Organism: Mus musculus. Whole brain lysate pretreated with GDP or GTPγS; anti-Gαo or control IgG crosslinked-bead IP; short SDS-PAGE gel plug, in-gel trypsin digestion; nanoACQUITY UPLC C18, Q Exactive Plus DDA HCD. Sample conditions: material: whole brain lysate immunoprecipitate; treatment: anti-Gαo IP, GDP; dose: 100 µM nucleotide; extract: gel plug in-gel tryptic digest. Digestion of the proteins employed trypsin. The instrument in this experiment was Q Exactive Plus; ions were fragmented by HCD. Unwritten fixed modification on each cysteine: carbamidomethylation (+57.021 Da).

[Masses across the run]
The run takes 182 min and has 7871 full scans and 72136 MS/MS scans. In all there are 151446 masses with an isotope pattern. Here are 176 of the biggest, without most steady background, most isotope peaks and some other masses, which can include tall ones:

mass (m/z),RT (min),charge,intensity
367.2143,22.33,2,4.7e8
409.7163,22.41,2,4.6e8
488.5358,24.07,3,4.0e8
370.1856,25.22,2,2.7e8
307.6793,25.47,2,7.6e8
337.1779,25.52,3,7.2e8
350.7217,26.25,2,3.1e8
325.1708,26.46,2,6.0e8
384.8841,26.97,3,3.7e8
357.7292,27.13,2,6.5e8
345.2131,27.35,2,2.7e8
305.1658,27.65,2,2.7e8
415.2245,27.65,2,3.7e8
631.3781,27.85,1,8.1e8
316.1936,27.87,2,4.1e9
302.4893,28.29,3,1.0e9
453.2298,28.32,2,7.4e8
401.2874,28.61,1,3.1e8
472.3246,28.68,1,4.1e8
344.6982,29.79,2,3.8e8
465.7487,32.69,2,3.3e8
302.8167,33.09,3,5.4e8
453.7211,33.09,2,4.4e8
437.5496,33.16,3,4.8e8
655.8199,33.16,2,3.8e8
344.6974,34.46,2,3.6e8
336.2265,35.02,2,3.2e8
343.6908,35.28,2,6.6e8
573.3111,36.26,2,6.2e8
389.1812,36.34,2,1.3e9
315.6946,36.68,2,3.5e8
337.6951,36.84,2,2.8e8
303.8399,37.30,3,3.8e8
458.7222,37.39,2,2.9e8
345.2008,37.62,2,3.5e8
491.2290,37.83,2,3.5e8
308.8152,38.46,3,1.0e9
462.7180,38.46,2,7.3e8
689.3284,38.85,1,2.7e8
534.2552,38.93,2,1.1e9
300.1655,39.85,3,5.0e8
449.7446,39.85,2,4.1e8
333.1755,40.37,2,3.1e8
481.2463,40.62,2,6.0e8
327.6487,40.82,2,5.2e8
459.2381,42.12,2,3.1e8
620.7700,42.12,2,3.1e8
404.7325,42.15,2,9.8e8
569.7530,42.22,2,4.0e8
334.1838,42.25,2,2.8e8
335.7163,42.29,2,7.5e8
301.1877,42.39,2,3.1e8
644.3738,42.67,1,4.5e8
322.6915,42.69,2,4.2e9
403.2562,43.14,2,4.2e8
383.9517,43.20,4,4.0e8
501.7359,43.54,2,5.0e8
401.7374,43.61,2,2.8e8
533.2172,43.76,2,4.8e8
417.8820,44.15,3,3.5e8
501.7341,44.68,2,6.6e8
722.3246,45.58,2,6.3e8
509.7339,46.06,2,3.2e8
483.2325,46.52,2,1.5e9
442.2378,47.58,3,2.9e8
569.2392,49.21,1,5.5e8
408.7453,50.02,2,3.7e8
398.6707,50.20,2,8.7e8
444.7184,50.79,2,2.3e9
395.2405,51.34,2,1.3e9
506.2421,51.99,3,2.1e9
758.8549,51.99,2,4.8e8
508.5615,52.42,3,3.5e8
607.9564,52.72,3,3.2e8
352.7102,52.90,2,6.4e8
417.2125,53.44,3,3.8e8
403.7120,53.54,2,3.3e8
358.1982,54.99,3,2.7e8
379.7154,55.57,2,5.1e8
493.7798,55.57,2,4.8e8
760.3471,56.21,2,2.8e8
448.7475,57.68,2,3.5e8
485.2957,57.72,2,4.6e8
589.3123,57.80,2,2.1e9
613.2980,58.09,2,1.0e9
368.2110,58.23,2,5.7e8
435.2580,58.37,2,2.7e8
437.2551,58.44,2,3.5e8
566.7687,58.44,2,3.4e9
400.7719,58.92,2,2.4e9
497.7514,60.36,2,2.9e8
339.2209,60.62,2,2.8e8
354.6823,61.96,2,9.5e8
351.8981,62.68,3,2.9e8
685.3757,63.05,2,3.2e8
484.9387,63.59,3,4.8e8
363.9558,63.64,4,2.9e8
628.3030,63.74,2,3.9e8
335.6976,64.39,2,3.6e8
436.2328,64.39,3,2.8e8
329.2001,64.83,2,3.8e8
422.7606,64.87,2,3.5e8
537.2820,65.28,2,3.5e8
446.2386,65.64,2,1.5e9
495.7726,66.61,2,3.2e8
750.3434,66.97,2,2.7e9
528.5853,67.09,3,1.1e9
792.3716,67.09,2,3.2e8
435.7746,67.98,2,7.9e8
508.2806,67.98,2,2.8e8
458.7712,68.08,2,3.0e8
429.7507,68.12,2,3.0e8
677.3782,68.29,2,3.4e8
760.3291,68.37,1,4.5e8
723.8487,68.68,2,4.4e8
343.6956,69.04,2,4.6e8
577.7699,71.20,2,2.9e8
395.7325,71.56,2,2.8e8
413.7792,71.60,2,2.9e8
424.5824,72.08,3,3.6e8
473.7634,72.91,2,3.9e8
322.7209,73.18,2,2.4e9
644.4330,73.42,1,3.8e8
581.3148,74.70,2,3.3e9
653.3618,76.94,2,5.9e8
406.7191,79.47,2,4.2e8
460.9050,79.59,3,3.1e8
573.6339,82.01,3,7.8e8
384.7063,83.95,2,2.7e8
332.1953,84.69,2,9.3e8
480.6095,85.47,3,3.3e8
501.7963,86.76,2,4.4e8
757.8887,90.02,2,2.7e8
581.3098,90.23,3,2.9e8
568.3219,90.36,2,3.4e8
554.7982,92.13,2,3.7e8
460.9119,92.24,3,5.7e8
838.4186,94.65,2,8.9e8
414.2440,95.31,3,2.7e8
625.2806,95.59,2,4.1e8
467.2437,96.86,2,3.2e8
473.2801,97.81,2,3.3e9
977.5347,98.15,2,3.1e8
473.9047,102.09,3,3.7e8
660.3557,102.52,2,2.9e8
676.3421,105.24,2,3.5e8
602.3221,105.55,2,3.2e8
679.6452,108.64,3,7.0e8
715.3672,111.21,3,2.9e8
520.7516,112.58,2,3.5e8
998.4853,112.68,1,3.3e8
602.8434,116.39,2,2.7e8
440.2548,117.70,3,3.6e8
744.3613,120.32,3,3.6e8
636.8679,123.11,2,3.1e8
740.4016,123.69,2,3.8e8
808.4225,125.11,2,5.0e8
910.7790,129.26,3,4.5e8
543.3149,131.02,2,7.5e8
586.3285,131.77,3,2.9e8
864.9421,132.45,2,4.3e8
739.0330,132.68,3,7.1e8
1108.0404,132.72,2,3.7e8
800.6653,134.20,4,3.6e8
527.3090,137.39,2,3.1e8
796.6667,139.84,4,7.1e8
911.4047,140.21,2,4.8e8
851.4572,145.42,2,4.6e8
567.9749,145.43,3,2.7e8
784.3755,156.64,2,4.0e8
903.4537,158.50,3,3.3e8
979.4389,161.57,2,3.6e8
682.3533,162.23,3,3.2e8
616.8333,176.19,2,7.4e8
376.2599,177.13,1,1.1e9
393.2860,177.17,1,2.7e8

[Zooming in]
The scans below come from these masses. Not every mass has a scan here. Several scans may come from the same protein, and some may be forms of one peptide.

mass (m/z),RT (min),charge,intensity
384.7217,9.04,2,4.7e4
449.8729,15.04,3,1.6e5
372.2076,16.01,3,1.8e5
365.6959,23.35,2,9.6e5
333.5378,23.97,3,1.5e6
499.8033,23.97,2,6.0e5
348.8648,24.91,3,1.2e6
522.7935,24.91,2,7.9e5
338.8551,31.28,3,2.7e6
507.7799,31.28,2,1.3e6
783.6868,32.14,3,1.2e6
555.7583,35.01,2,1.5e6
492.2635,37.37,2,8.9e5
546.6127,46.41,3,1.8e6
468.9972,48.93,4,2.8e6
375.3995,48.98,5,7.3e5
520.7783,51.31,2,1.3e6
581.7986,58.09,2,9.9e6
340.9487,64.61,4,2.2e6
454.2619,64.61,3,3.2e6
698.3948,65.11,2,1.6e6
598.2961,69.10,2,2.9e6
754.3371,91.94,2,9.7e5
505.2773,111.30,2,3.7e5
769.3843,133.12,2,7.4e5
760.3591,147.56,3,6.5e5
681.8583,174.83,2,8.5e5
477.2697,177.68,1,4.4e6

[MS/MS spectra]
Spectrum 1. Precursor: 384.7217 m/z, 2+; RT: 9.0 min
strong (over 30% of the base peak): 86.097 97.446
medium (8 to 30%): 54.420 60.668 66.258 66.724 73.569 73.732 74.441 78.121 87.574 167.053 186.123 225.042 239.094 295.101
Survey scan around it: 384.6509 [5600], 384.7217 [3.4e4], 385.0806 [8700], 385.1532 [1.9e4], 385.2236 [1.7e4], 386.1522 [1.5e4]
Peak annotations: nothing assigned
Ranking: unidentified

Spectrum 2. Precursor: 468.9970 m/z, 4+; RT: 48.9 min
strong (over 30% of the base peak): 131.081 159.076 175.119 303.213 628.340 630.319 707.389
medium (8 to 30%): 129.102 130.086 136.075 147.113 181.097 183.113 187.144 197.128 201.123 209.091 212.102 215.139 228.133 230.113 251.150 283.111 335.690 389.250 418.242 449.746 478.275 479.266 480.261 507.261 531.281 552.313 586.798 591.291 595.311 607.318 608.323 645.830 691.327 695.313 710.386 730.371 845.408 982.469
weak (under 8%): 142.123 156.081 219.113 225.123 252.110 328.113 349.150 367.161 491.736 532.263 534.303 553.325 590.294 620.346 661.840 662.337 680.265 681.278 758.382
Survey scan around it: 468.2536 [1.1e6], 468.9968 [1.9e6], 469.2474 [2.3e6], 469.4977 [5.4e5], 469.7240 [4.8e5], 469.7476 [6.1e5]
Peak annotations:
* 175.119 = y1 +R
* 303.213 = y2 +K
* 418.242 = y3 +D
* 630.319 = y5 +PD
* 758.382 = y6 +Q
* 845.408 = y7 +S
* 982.469 = y8 +H
* 491.736 = y8++
* 661.840 = y11++ +NII
* 730.371 = y12++ +H
* 159.076 = b2 +AS
* 230.113 = b3 +A
* 212.102 = b3-H2O
* 662.337 = b13-NH3++
* 131.081 = a2
* 328.113 = internal PDD
* 478.275 = internal LHNI
Ranking:
1. ASAALHNIIHSQPDDKR [high]
Source protein: Adenomatous polyposis coli protein (Apc, Q61315)

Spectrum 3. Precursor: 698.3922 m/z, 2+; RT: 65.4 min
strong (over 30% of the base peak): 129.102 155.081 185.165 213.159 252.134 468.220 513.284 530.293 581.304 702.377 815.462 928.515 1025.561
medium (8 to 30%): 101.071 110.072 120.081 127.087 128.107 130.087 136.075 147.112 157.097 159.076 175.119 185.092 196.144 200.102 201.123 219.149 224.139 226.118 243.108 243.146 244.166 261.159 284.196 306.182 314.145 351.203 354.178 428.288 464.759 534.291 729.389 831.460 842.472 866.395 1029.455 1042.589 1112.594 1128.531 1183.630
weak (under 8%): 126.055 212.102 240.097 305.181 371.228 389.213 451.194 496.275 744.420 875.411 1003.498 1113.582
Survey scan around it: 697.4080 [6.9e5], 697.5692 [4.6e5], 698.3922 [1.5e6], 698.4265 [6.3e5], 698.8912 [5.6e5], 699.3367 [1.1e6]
Peak annotations:
* 147.112 = y1 +K
* 305.181 = y3 +GT
* 530.293 = y5 +PQ
* 744.420 = y7 +TL
* 831.460 = y8 +S
* 928.515 = y9 +P
* 464.759 = y9++
* 1025.561 = y10 +P
* 513.284 = y10++
* 1112.594 = y11 +S
* 1183.630 = y12 +A
* 213.159 = b2 +IV
* 284.196 = b3 +A
* 371.228 = b4 +S
* 129.102 = y1-H2O
* 130.087 = y1-NH3
* 185.165 = a2
* 496.275 = internal PPSTL
* 101.071 = imm Q
Ranking:
1. IVASPPSTLPQGTK [fairly high]
Source protein: Cortactin-binding protein 2 (Cttnbp2, B9EJA2)

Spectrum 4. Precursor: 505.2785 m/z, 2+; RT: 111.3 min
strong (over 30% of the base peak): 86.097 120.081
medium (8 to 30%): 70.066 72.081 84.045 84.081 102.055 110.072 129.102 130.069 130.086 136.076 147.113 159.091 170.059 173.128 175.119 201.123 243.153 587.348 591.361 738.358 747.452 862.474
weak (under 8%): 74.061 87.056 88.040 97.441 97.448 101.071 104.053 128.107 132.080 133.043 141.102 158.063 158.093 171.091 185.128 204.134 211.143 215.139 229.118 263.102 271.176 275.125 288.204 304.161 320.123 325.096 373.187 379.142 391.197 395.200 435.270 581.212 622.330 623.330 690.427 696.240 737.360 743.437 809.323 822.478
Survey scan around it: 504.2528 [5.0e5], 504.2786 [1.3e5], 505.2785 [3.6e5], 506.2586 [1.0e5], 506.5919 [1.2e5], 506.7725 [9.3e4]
Peak annotations:
* 175.119 = y1 +R
* 288.204 = y2 +I
* 435.270 = y3 +F
* 591.361 = y5 +GV
* 690.427 = y6 +V
* 747.452 = y7 +G
* 862.474 = y8 +N[Deamidated]
* 263.102 = b2 +FN[Deamidated]
* 320.123 = b3 +G
* 158.093 = y1-NH3
* 271.176 = y2-NH3
* 72.081 = imm V
* 86.097 = imm L/I
* 120.081 = imm F
Ranking:
1. FN[Deamidated]GVGVFIR [high]
Source protein: MORN repeat-containing protein 4 (Morn4, Q6PGF2)

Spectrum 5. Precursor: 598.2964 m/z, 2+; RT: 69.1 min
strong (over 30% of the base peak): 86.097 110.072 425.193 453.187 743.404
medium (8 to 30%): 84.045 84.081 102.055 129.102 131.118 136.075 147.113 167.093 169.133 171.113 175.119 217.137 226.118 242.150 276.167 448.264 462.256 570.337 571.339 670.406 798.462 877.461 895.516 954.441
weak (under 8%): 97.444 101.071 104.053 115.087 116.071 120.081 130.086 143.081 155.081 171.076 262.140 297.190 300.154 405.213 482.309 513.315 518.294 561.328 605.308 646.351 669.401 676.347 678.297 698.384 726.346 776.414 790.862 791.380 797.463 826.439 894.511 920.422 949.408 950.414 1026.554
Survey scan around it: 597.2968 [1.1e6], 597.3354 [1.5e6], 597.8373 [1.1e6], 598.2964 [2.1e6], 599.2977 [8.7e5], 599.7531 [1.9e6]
Peak annotations:
* 175.119 = y1 +R
* 276.167 = y2 +T
* 405.213 = y3 +E
* 518.294 = y4 +I
* 646.351 = y5 +Q
* 743.404 = y6 +P
* 453.187 = b4
* 678.297 = b6 +PQ
* 791.380 = b7 +I
* 920.422 = b8 +E
* 84.045 = a1
* 425.193 = a4
* 226.118 = internal PQ
* 242.150 = internal QI
* 86.097 = imm L/I
* 101.071 = imm Q
* 102.055 = imm E
* 110.072 = imm H
* 120.081 = imm F
Ranking:
1. Q[Ammonia-loss]FGHPQIETR [medium]
Source protein: Spectrin beta chain, erythrocytic (Sptb, P15508), if the peptide is right

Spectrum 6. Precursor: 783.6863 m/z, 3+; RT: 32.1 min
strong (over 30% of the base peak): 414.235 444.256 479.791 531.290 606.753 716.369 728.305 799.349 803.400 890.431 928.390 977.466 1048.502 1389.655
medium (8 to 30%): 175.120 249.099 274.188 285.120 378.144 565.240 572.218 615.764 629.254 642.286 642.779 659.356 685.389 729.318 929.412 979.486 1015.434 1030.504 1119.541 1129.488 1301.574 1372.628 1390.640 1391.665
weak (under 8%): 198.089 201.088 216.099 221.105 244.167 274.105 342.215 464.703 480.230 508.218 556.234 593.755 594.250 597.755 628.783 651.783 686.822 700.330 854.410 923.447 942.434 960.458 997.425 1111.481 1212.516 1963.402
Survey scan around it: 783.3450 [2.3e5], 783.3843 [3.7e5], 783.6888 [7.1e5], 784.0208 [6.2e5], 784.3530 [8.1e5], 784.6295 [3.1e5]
Peak annotations:
* 175.120 = y1 +R
* 444.256 = y4 +PAT
* 531.290 = y5 +S
* 659.356 = y6 +Q
* 716.369 = y7 +G
* 803.400 = y8 +S
* 890.431 = y9 +S
* 977.466 = y10 +S
* 1048.502 = y11 +A
* 1119.541 = y12 +A
* 249.099 = b2 +[Gln->pyro-Glu]-QH
* 378.144 = b3 +E
* 572.218 = b5 +GH
* 629.254 = b6 +G
* 728.305 = b7 +V
* 799.349 = b8 +A
* 928.390 = b9 +E
* 464.703 = b9++
* 1015.434 = b10 +S
* 508.218 = b10++
* 1129.488 = b11 +N
* 565.240 = b11++
* 615.764 = b12++ +T
* 1301.574 = b13 +A
* 480.230 = y10-H2O++
* 1030.504 = y11-H2O
* 997.425 = b10-H2O
* 556.234 = b11-H2O++
* 1212.516 = b12-H2O
* 606.753 = b12-H2O++
* 642.286 = b13-H2O++
* 221.105 = a2
* 198.089 = internal NT-H2O
* 201.088 = internal AE
* 216.099 = internal NT
Ranking:
1. [Gln->pyro-Glu]-QHEGHGVAESNTAASSSGQSPATR [high]
Source protein: Adenomatous polyposis coli protein (Apc, Q61315)

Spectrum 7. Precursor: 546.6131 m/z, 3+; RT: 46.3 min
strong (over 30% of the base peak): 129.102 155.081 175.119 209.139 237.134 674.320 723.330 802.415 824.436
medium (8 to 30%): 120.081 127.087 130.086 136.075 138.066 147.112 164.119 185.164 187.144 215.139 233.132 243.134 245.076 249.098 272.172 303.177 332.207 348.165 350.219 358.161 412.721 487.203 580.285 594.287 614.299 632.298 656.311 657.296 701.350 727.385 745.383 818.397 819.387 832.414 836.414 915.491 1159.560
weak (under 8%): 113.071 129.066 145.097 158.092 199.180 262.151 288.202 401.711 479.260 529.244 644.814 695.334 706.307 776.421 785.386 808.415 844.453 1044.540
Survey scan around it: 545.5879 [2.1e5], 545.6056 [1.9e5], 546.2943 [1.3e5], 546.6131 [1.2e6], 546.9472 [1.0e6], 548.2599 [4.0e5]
Peak annotations:
* 175.119 = y1 +R
* 303.177 = y2 +Q
* 674.320 = y5 +QNE
* 802.415 = y6 +K
* 401.711 = y6++
* 915.491 = y7 +I
* 1044.540 = y8 +E
* 1159.560 = y9 +D
* 580.285 = y9++
* 644.814 = y10++ +E
* 701.350 = y11++ +I
* 237.134 = b2 +HV
* 350.219 = b3 +I
* 479.260 = b4 +E
* 594.287 = b5 +D
* 723.330 = b6 +E
* 836.414 = b7 +I
* 158.092 = y1-NH3
* 656.311 = y5-H2O
* 657.296 = y5-NH3
* 785.386 = y6-NH3
* 332.207 = b3-H2O
* 818.397 = b7-H2O
* 209.139 = a2
* 695.334 = a6
* 808.415 = a7
* 215.139 = internal IE-CO
* 243.134 = internal IE
* 245.076 = internal ED
* 358.161 = internal IED
* 487.203 = internal IEDE
Ranking:
1. HVIEDEIKQNEQR [high]
Source protein: Adenomatous polyposis coli protein (Apc, Q61315)

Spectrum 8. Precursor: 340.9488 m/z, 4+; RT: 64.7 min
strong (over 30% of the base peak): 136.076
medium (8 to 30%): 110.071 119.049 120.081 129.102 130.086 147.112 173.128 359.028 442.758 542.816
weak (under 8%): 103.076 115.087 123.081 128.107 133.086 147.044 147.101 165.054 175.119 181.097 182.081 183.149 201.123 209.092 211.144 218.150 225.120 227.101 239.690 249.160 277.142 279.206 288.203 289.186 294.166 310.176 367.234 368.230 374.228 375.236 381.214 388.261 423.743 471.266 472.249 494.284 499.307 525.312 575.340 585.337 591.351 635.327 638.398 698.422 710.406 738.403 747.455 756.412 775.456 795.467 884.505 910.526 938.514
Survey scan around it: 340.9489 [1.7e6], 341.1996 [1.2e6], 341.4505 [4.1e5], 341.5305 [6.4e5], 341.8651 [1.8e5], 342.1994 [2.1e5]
Peak annotations:
* 147.112 = y1 +K
* 310.176 = y2 +Y
* 381.214 = y3 +A
* 591.351 = y5 +PL
* 747.455 = y6 +R
* 374.228 = y6++
* 884.505 = y7 +H
* 442.758 = y7++
* 499.307 = y8++ +I
* 542.816 = y9++ +S
* 129.102 = y1-H2O
* 130.086 = y1-NH3
* 249.160 = a2
* 173.128 = internal IS-CO
* 183.149 = internal PL-CO
* 201.123 = internal IS
* 211.144 = internal PL
* 294.166 = internal HR
* 494.284 = internal SIHR
* 110.071 = imm H
* 136.076 = imm Y
Ranking:
1. YISIHRPLAYK [high]
Source protein: Cannabinoid receptor 1 (Cnr1, P47746)

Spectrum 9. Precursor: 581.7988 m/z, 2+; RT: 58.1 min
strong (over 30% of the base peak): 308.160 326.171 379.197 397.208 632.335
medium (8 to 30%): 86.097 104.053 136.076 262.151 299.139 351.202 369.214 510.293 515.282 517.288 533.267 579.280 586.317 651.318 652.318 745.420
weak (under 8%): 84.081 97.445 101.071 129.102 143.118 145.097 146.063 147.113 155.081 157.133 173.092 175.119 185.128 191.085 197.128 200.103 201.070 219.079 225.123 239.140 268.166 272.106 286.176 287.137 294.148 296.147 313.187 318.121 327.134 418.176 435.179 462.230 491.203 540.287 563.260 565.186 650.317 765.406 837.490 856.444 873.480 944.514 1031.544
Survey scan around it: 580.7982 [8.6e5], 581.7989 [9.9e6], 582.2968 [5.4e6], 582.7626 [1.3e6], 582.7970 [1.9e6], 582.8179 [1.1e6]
Peak annotations:
* 175.119 = y1 +R
* 262.151 = y2 +S
* 462.230 = y4 +AE
* 533.267 = y5 +A
* 632.335 = y6 +V
* 745.420 = y7 +L
* 873.480 = y8 +Q
* 944.514 = y9 +A
* 1031.544 = y10 +S
* 219.079 = b2 +MS
* 418.176 = b4 +AQ
* 308.160 = y6-NH3++
* 856.444 = y8-NH3
* 201.070 = b2-H2O
* 272.106 = b3-H2O
* 191.085 = a2
* 287.137 = internal SAQ
* 313.187 = internal AQL
* 86.097 = imm L/I
* 101.071 = imm Q
* 104.053 = imm M
Ranking:
1. MSAQLVAAESR [high]
Source protein: Cortactin-binding protein 2 (Cttnbp2, B9EJA2)

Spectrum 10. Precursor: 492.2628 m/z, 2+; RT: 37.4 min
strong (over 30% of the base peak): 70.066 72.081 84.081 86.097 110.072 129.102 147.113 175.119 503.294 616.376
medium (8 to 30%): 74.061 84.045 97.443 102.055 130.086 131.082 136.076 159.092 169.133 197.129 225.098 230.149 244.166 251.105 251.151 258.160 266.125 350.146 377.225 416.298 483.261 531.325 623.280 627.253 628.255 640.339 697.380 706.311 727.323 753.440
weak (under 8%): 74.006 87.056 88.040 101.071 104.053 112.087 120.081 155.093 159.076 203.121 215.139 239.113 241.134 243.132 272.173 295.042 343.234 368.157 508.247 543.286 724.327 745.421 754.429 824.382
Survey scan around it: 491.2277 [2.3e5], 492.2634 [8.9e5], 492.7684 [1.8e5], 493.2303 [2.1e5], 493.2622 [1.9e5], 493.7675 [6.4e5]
Peak annotations:
* 147.113 = y1 +K
* 266.125 = b2 +HQ
* 508.247 = b4 +EL
* 623.280 = b5 +D
* 724.327 = b6 +T
* 129.102 = y1-H2O
* 130.086 = y1-NH3
* 343.234 = y3-H2O
* 706.311 = b6-H2O
* 483.261 = precursor-H2O++
* 74.061 = imm T
* 84.045 = imm E-H2O
* 84.081 = imm K-NH3
* 86.097 = imm L/I
* 88.040 = imm D
* 101.071 = imm Q
* 102.055 = imm E
* 110.072 = imm H
Ranking:
1. HQELDTLK [fairly high]
Source protein: Vacuolar protein sorting-associated protein 16 homolog (Vps16, Q920Q4)

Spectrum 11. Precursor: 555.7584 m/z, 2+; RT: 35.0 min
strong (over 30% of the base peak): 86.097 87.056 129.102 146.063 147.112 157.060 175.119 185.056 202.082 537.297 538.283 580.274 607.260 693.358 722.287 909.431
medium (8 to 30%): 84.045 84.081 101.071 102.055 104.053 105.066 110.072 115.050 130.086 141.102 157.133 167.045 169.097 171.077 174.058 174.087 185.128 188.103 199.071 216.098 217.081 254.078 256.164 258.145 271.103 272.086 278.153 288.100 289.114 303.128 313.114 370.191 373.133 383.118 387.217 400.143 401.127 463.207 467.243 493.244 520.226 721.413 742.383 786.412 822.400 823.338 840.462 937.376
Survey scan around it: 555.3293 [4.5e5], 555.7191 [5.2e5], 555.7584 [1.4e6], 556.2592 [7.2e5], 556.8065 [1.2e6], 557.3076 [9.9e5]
Peak annotations:
* 147.112 = y1 +K
* 278.153 = y2 +M
* 493.244 = y4 +SQ
* 580.274 = y5 +S
* 693.358 = y6 +I
* 822.400 = y7 +E
* 909.431 = y8 +S
* 202.082 = b2 +SN
* 289.114 = b3 +S
* 129.102 = y1-H2O
* 130.086 = y1-NH3
* 185.056 = b2-NH3
* 271.103 = b3-H2O
* 272.086 = b3-NH3
* 400.143 = b4-H2O
* 401.127 = b4-NH3
* 174.087 = a2
* 188.103 = internal SQ-CO
* 199.071 = internal SE-H2O
* 216.098 = internal SQ
* 217.081 = internal SE
* 303.128 = internal SSQ
* 84.045 = imm E-H2O
* 84.081 = imm K-NH3
* 86.097 = imm L/I
* 87.056 = imm N
* 101.071 = imm Q
* 102.055 = imm E
* 104.053 = imm M
Ranking:
1. SNSEISSQMK [high]
Source protein: Adenomatous polyposis coli protein (Apc, Q61315)

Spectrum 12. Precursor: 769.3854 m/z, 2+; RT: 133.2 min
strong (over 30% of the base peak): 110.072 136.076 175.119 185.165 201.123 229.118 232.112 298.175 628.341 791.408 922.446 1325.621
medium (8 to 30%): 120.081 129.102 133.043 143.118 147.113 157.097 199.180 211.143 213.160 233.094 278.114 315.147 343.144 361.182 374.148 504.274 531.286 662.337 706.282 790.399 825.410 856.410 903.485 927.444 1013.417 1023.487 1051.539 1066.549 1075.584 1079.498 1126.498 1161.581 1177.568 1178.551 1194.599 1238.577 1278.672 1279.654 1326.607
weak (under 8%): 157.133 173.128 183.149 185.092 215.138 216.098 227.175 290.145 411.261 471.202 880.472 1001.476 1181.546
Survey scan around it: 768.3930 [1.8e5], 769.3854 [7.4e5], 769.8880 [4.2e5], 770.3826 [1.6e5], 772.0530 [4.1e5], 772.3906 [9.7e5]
Peak annotations:
* 175.119 = y1 +R
* 290.145 = y2 +D
* 1051.539 = y9
* 1278.672 = y11 +NL
* 374.148 = b3 +CVN
* 133.043 = a1
* 232.112 = a2
* 136.076 = imm Y
Ranking:
1. CVNLSLYGIVEDR [low]
2. SPLIIFSDCDLEK picked at isotope +1 [very low]
Different peptides fit this precursor.
Source protein: Cell cycle and apoptosis regulator protein 2 (Ccar2, Q8VDP4), if the peptide is right

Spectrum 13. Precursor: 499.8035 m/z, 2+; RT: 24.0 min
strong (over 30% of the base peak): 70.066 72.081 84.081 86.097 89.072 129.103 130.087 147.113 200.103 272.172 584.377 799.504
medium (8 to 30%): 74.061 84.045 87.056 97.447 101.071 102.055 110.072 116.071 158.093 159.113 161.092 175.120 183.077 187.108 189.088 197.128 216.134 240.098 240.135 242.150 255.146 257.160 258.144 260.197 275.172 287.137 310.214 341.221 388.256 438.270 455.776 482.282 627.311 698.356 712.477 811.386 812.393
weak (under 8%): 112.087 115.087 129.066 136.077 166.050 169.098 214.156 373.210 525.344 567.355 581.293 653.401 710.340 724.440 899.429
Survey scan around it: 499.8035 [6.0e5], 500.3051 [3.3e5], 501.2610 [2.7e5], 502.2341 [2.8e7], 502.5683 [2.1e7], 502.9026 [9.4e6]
Peak annotations:
* 147.113 = y1 +K
* 275.172 = y2 +Q
* 388.256 = y3 +L
* 584.377 = y5 +PV
* 712.477 = y6 +K
* 799.504 = y7 +S
* 200.103 = b2 +AQ
* 287.137 = b3 +S
* 724.440 = b7
* 129.103 = y1-H2O
* 130.087 = y1-NH3
* 257.160 = y2-H2O
* 258.144 = y2-NH3
* 567.355 = y5-NH3
* 455.776 = y8-NH3++
* 183.077 = b2-NH3
* 197.128 = internal PV
* 214.156 = internal LQ-CO
* 216.134 = internal SK
* 242.150 = internal LQ
* 310.214 = internal PVL
* 341.221 = internal VLQ
* 438.270 = internal PVLQ
* 70.066 = imm P
* 72.081 = imm V
* 84.045 = imm Q-NH3
* 84.081 = imm K-NH3
* 86.097 = imm L/I
* 101.071 = imm Q
Ranking:
1. AQSKPVLQK [high]
Source protein: Adenomatous polyposis coli protein (Apc, Q61315)

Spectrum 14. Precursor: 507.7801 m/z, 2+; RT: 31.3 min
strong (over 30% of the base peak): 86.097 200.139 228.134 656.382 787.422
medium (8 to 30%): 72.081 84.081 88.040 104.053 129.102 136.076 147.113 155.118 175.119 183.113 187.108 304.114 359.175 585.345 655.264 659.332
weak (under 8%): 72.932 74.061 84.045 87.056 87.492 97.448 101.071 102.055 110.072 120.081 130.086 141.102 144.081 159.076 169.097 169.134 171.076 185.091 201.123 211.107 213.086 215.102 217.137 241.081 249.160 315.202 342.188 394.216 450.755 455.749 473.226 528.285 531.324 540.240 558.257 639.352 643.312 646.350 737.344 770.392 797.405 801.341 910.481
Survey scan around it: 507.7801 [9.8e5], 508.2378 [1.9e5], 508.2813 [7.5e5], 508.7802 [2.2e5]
Peak annotations:
* 147.113 = y1 +K
* 315.202 = y3 +PA
* 585.345 = y5 +NR
* 656.382 = y6 +A
* 787.422 = y7 +M
* 394.216 = y7++
* 450.755 = y8++ +L
* 228.134 = b2 +NL
* 359.175 = b3 +M
* 797.405 = b7
* 129.102 = y1-H2O
* 130.086 = y1-NH3
* 201.123 = y2-NH3
* 639.352 = y6-NH3
* 770.392 = y7-NH3
* 211.107 = b2-NH3
* 87.056 = a1
* 200.139 = a2
* 141.102 = internal PA-CO
* 169.097 = internal PA
* 342.188 = internal ANR
* 473.226 = internal MANR
* 84.081 = imm K-NH3
* 86.097 = imm L/I
* 104.053 = imm M
Ranking:
1. NLMANRPAK [high]
Source protein: Adenomatous polyposis coli protein (Apc, Q61315)

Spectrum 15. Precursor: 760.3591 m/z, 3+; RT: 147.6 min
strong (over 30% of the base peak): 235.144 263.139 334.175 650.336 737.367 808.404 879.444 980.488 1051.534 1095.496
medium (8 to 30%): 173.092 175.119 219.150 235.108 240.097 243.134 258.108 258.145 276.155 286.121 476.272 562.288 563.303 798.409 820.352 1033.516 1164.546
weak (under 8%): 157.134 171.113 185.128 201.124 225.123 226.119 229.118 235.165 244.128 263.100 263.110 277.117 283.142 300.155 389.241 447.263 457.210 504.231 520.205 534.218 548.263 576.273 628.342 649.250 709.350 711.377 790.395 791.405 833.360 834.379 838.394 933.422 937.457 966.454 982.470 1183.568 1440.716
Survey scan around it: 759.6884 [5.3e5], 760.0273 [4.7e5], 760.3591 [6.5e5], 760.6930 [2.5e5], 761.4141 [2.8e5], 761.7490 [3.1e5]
Peak annotations:
* 276.155 = y2 +EK
* 389.241 = y3 +L
* 476.272 = y4 +S
* 563.303 = y5 +S
* 650.336 = y6 +S
* 737.367 = y7 +S
* 808.404 = y8 +A
* 879.444 = y9 +A
* 980.488 = y10 +T
* 1051.534 = y11 +A
* 263.139 = b2 +YV
* 334.175 = b3 +A
* 447.263 = b4 +L
* 562.288 = b5 +D
* 709.350 = b6 +F
* 838.394 = b7 +E
* 258.145 = y2-H2O
* 790.395 = y8-H2O
* 1033.516 = y11-H2O
* 235.144 = a2
* 157.134 = internal AL-CO
* 171.113 = internal VA
* 173.092 = internal AT
* 185.128 = internal AL
* 201.124 = internal SL
* 225.123 = internal LE-H2O
* 226.119 = internal ATA-H2O
* 229.118 = internal LD
* 235.108 = internal DF-CO
* 243.134 = internal LE
* 244.128 = internal ATA
* 263.100 = internal DF
* 277.117 = internal FE
* 300.155 = internal ALD
* 520.205 = internal FENE
Ranking:
1. YVALDFENEM[Oxidation]ATAASSSSLEK [fairly high]
Source protein: Actin, alpha cardiac muscle 1 (Actc1, P68033) (or a close relative)

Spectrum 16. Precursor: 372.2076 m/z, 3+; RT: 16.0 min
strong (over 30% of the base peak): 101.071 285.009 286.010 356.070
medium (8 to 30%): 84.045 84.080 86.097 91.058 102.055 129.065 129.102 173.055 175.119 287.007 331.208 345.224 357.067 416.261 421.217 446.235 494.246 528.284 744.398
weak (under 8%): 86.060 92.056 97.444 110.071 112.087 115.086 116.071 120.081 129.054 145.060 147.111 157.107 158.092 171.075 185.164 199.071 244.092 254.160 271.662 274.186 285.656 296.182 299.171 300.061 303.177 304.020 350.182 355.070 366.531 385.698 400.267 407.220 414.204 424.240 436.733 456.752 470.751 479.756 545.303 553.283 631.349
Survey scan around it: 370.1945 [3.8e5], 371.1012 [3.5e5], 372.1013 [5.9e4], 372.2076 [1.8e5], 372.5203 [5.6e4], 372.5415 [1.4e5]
Peak annotations:
* 175.119 = y1 +R
* 274.186 = y2 +V
* 345.224 = y3 +A
* 416.261 = y4 +A
* 545.303 = y5 +E
* 479.756 = y8++ +RQE
* 157.107 = b2++ +RR
* 285.656 = b4++ +QE
* 350.182 = b5++ +E
* 385.698 = b6++ +A
* 421.217 = b7++ +A
* 470.751 = b8++ +V
* 158.092 = y1-NH3
* 296.182 = b2-NH3
* 424.240 = b3-NH3
* 553.283 = b4-NH3
* 366.531 = precursor-NH3+++
* 84.045 = imm E-H2O
* 101.071 = imm Q
* 102.055 = imm E
* 112.087 = imm R-NH3
Ranking:
1. RRQEEAAVR [high]
Source protein: Phostensin (Ppp1r18, Q8BQ30)

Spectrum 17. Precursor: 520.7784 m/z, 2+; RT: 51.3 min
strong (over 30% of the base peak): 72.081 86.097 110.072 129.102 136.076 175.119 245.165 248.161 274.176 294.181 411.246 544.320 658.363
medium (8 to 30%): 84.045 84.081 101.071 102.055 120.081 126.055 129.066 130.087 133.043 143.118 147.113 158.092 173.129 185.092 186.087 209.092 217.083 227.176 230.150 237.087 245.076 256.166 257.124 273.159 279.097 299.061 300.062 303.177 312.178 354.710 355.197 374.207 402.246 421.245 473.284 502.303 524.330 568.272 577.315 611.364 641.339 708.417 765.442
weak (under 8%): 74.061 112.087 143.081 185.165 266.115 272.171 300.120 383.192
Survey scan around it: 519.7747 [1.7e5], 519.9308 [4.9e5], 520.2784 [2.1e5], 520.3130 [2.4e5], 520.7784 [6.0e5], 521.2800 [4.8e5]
Peak annotations:
* 175.119 = y1 +R
* 303.177 = y2 +Q
* 402.246 = y3 +V
* 473.284 = y4 +A
* 544.320 = y5 +A
* 658.363 = y6 +N
* 383.192 = b4
* 568.272 = b6 +NA
* 158.092 = y1-NH3
* 641.339 = y6-NH3
* 266.115 = b3-H2O
* 84.045 = a1
* 185.092 = a2
* 355.197 = a4
* 257.124 = internal NAA
* 72.081 = imm V
* 74.061 = imm T
* 101.071 = imm Q
* 112.087 = imm R-NH3
Ranking:
1. [Gln->pyro-Glu]-QTAVNAAVQR [high]
Source protein: Adenomatous polyposis coli protein (Apc, Q61315)

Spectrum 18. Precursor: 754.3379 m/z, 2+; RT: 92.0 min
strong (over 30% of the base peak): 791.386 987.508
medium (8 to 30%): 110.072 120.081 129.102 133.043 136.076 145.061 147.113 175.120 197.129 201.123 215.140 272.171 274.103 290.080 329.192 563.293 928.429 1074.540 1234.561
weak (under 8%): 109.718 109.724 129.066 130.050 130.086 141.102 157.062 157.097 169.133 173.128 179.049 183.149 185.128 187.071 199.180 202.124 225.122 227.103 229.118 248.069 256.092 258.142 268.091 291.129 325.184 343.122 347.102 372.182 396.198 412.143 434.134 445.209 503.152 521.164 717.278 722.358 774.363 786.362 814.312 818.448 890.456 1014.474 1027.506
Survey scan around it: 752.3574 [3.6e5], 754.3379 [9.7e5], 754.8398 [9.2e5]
Peak annotations:
* 175.120 = y1 +R
* 272.171 = y2 +P
* 563.293 = y5 +GSF
* 791.386 = y7 +PM
* 396.198 = y7++
* 890.456 = y8 +V
* 987.508 = y9 +P
* 1074.540 = y10 +S
* 1234.561 = y11 +C
* 145.061 = b2 +SG
* 274.103 = b3 +E
* 434.134 = b4 +C
* 521.164 = b5 +S
* 717.278 = b7 +PV
* 774.363 = y7-NH3
* 256.092 = b3-H2O
* 503.152 = b5-H2O
* 169.133 = internal PV-CO
* 187.071 = internal GE
* 197.129 = internal PV
* 248.069 = internal CS
* 290.080 = internal EC
* 347.102 = internal GEC
* 120.081 = imm F
* 133.043 = imm C(cam)
Ranking:
1. SGECSPVPMGSFPR [high]
Source protein: Adenomatous polyposis coli protein (Apc, Q61315)

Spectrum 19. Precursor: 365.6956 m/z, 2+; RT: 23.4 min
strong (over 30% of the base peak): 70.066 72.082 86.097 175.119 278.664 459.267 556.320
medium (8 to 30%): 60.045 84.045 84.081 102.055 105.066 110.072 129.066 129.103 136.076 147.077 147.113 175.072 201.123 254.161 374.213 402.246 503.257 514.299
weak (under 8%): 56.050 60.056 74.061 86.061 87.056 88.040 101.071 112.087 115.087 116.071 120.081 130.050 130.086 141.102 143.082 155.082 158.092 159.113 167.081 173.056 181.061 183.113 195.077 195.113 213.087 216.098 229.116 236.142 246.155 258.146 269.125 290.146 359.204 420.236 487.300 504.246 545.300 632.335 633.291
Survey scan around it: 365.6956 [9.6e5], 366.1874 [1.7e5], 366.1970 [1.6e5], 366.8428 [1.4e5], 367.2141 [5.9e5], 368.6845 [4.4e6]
Peak annotations:
* 175.119 = y1 +R
* 402.246 = y3 +NL
* 459.267 = y4 +G
* 556.320 = y5 +P
* 278.664 = y5++
* 175.072 = b2 +SS
* 158.092 = y1-NH3
* 60.045 = a1
* 147.077 = a2
* 155.082 = internal PG
* 269.125 = internal PGN
* 70.066 = imm P
* 86.097 = imm L/I
* 87.056 = imm N
* 112.087 = imm R-NH3
Ranking:
1. SSPGNLR [fairly high]
Source protein: Phostensin (Ppp1r18, Q8BQ30) (or a close relative)

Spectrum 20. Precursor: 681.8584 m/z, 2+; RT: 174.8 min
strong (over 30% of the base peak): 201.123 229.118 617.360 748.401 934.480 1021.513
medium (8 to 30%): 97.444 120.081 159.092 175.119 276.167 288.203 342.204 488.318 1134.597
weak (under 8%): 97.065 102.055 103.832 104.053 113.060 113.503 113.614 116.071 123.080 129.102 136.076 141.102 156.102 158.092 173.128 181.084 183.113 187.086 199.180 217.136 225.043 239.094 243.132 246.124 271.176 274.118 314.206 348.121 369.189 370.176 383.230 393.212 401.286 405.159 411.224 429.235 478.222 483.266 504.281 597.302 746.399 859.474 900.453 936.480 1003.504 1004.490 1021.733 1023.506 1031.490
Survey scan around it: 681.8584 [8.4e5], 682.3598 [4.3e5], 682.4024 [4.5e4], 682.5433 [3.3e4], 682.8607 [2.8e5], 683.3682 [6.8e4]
Peak annotations:
* 175.119 = y1 +R
* 288.203 = y2 +I
* 401.286 = y3 +I
* 488.318 = y4 +S
* 617.360 = y5 +E
* 748.401 = y6 +M
* 934.480 = y7 +W
* 1021.513 = y8 +S
* 1134.597 = y9 +L
* 229.118 = b2 +DL
* 342.204 = b3 +L
* 429.235 = b4 +S
* 158.092 = y1-NH3
* 271.176 = y2-NH3
* 1003.504 = y8-H2O
* 1004.490 = y8-NH3
* 411.224 = b4-H2O
* 597.302 = b5-H2O
* 201.123 = a2
* 314.206 = a3
* 246.124 = internal SW-CO
* 274.118 = internal SW
* 348.121 = internal MES
* 405.159 = internal SWM
* 102.055 = imm E
* 104.053 = imm M
* 159.092 = imm W
Ranking:
1. DLLSWMESIIR [high]
Source protein: Spectrin beta chain, erythrocytic (Sptb, P15508)

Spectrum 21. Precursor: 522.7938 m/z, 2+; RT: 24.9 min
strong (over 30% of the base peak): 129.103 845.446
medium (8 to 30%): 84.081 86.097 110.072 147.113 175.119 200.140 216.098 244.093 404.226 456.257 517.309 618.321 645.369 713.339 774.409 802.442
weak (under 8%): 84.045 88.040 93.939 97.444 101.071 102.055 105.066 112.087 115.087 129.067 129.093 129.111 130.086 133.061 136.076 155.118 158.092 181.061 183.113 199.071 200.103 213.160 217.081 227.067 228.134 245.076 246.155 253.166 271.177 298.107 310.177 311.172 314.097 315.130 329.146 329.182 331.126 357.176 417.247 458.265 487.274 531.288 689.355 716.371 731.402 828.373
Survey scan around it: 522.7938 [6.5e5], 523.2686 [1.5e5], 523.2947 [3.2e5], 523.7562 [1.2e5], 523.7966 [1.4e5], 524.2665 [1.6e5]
Peak annotations:
* 175.119 = y1 +R
* 246.155 = y2 +A
* 404.226 = y4 +SA
* 517.309 = y5 +L
* 645.369 = y6 +Q
* 774.409 = y7 +E
* 845.446 = y8 +A
* 487.274 = y9++ +K
* 200.140 = b2 +AK
* 271.177 = b3 +A
* 158.092 = y1-NH3
* 183.113 = b2-NH3
* 253.166 = b3-H2O
* 311.172 = internal KAE-H2O
* 329.146 = internal AEQ
* 329.182 = internal KAE
* 84.045 = imm E-H2O
* 84.081 = imm K-NH3
* 86.097 = imm L/I
* 101.071 = imm Q
* 102.055 = imm E
* 112.087 = imm R-NH3
Ranking:
1. AKAEQLSAAR [high]
Source protein: Spectrin beta chain, erythrocytic (Sptb, P15508)

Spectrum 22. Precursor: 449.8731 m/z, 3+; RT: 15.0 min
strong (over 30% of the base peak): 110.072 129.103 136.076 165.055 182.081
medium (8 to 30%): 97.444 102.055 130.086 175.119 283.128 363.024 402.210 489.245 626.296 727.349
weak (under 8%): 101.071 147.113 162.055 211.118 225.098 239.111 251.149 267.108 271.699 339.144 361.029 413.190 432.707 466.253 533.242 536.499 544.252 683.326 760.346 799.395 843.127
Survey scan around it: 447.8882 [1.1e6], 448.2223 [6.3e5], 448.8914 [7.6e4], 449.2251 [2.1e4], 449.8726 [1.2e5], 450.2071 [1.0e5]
Peak annotations:
* 182.081 = y1 +Y
* 283.128 = y2 +T
* 402.210 = b4
* 489.245 = b5 +S
* 626.296 = b6 +H
* 727.349 = b7 +T
* 432.707 = b8++ +H
* 533.242 = b10++ +SN
* 211.118 = internal HT-CO
* 225.098 = internal SH
* 239.111 = internal HT
* 110.072 = imm H
* 136.076 = imm Y
Ranking:
1. RSSASHTHSNTY [high]
Source protein: Adenomatous polyposis coli protein (Apc, Q61315)

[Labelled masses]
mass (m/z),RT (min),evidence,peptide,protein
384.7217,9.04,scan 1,unknown,-
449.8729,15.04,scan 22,RSSASHTHSNTY,Apc
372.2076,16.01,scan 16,RRQEEAAVR,Ppp1r18
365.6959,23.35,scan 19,SSPGNLR,Ppp1r18 (or a close relative)
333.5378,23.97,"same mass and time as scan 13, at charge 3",AQSKPVLQK,Apc
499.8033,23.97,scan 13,AQSKPVLQK,Apc
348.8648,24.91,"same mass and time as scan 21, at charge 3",AKAEQLSAAR,Sptb
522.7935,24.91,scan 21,AKAEQLSAAR,Sptb
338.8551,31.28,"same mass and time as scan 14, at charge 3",NLMANRPAK,Apc
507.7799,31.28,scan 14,NLMANRPAK,Apc
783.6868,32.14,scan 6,[Gln->pyro-Glu]-QHEGHGVAESNTAASSSGQSPATR,Apc
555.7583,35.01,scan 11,SNSEISSQMK,Apc
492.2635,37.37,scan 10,HQELDTLK,Vps16
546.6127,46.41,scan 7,HVIEDEIKQNEQR,Apc
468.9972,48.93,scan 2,ASAALHNIIHSQPDDKR,Apc
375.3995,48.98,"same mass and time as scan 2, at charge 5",ASAALHNIIHSQPDDKR,Apc
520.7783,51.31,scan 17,[Gln->pyro-Glu]-QTAVNAAVQR,Apc
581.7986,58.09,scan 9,MSAQLVAAESR,Cttnbp2
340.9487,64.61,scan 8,YISIHRPLAYK,Cnr1
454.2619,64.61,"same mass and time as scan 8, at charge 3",YISIHRPLAYK,Cnr1
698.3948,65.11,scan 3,IVASPPSTLPQGTK,Cttnbp2
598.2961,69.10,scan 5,Q[Ammonia-loss]FGHPQIETR (uncertain),"Sptb, if the peptide is right"
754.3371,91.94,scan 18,SGECSPVPMGSFPR,Apc
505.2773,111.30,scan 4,FN[Deamidated]GVGVFIR,Morn4
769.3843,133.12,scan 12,CVNLSLYGIVEDR (uncertain),"Ccar2, if the peptide is right"
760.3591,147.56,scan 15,YVALDFENEM[Oxidation]ATAASSSSLEK,Actc1 (or a close relative)
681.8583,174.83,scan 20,DLLSWMESIIR,Sptb
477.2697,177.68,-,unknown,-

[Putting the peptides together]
- Scans 2, 6, 7, 11, 13, 14, 17, 18 and 22: 9 peptides of Adenomatous polyposis coli protein (Apc, Q61315). These scans cover residues 105-118, 258-281, 381-397, 726-734, 922-933, 1052-1064, 1468-1477, 1919-1927 and 2205-2214 of its 2845 residues.
- Scans 3 and 9: 2 peptides of Cortactin-binding protein 2 (Cttnbp2, B9EJA2). These scans cover residues 124-134 and 573-586 of its 1648 residues.
- Scans 16 and 19: 2 peptides of Phostensin (Ppp1r18, Q8BQ30). These scans cover residues 15-23 and 125-131 of its 594 residues. 1 of the peptides could also come from a close relative.
- Scans 20 and 21: 2 peptides of Spectrin beta chain, erythrocytic (Sptb, P15508). These scans cover residues 1362-1371 and 1905-1915 of its 2128 residues. Scan 5 may belong here too.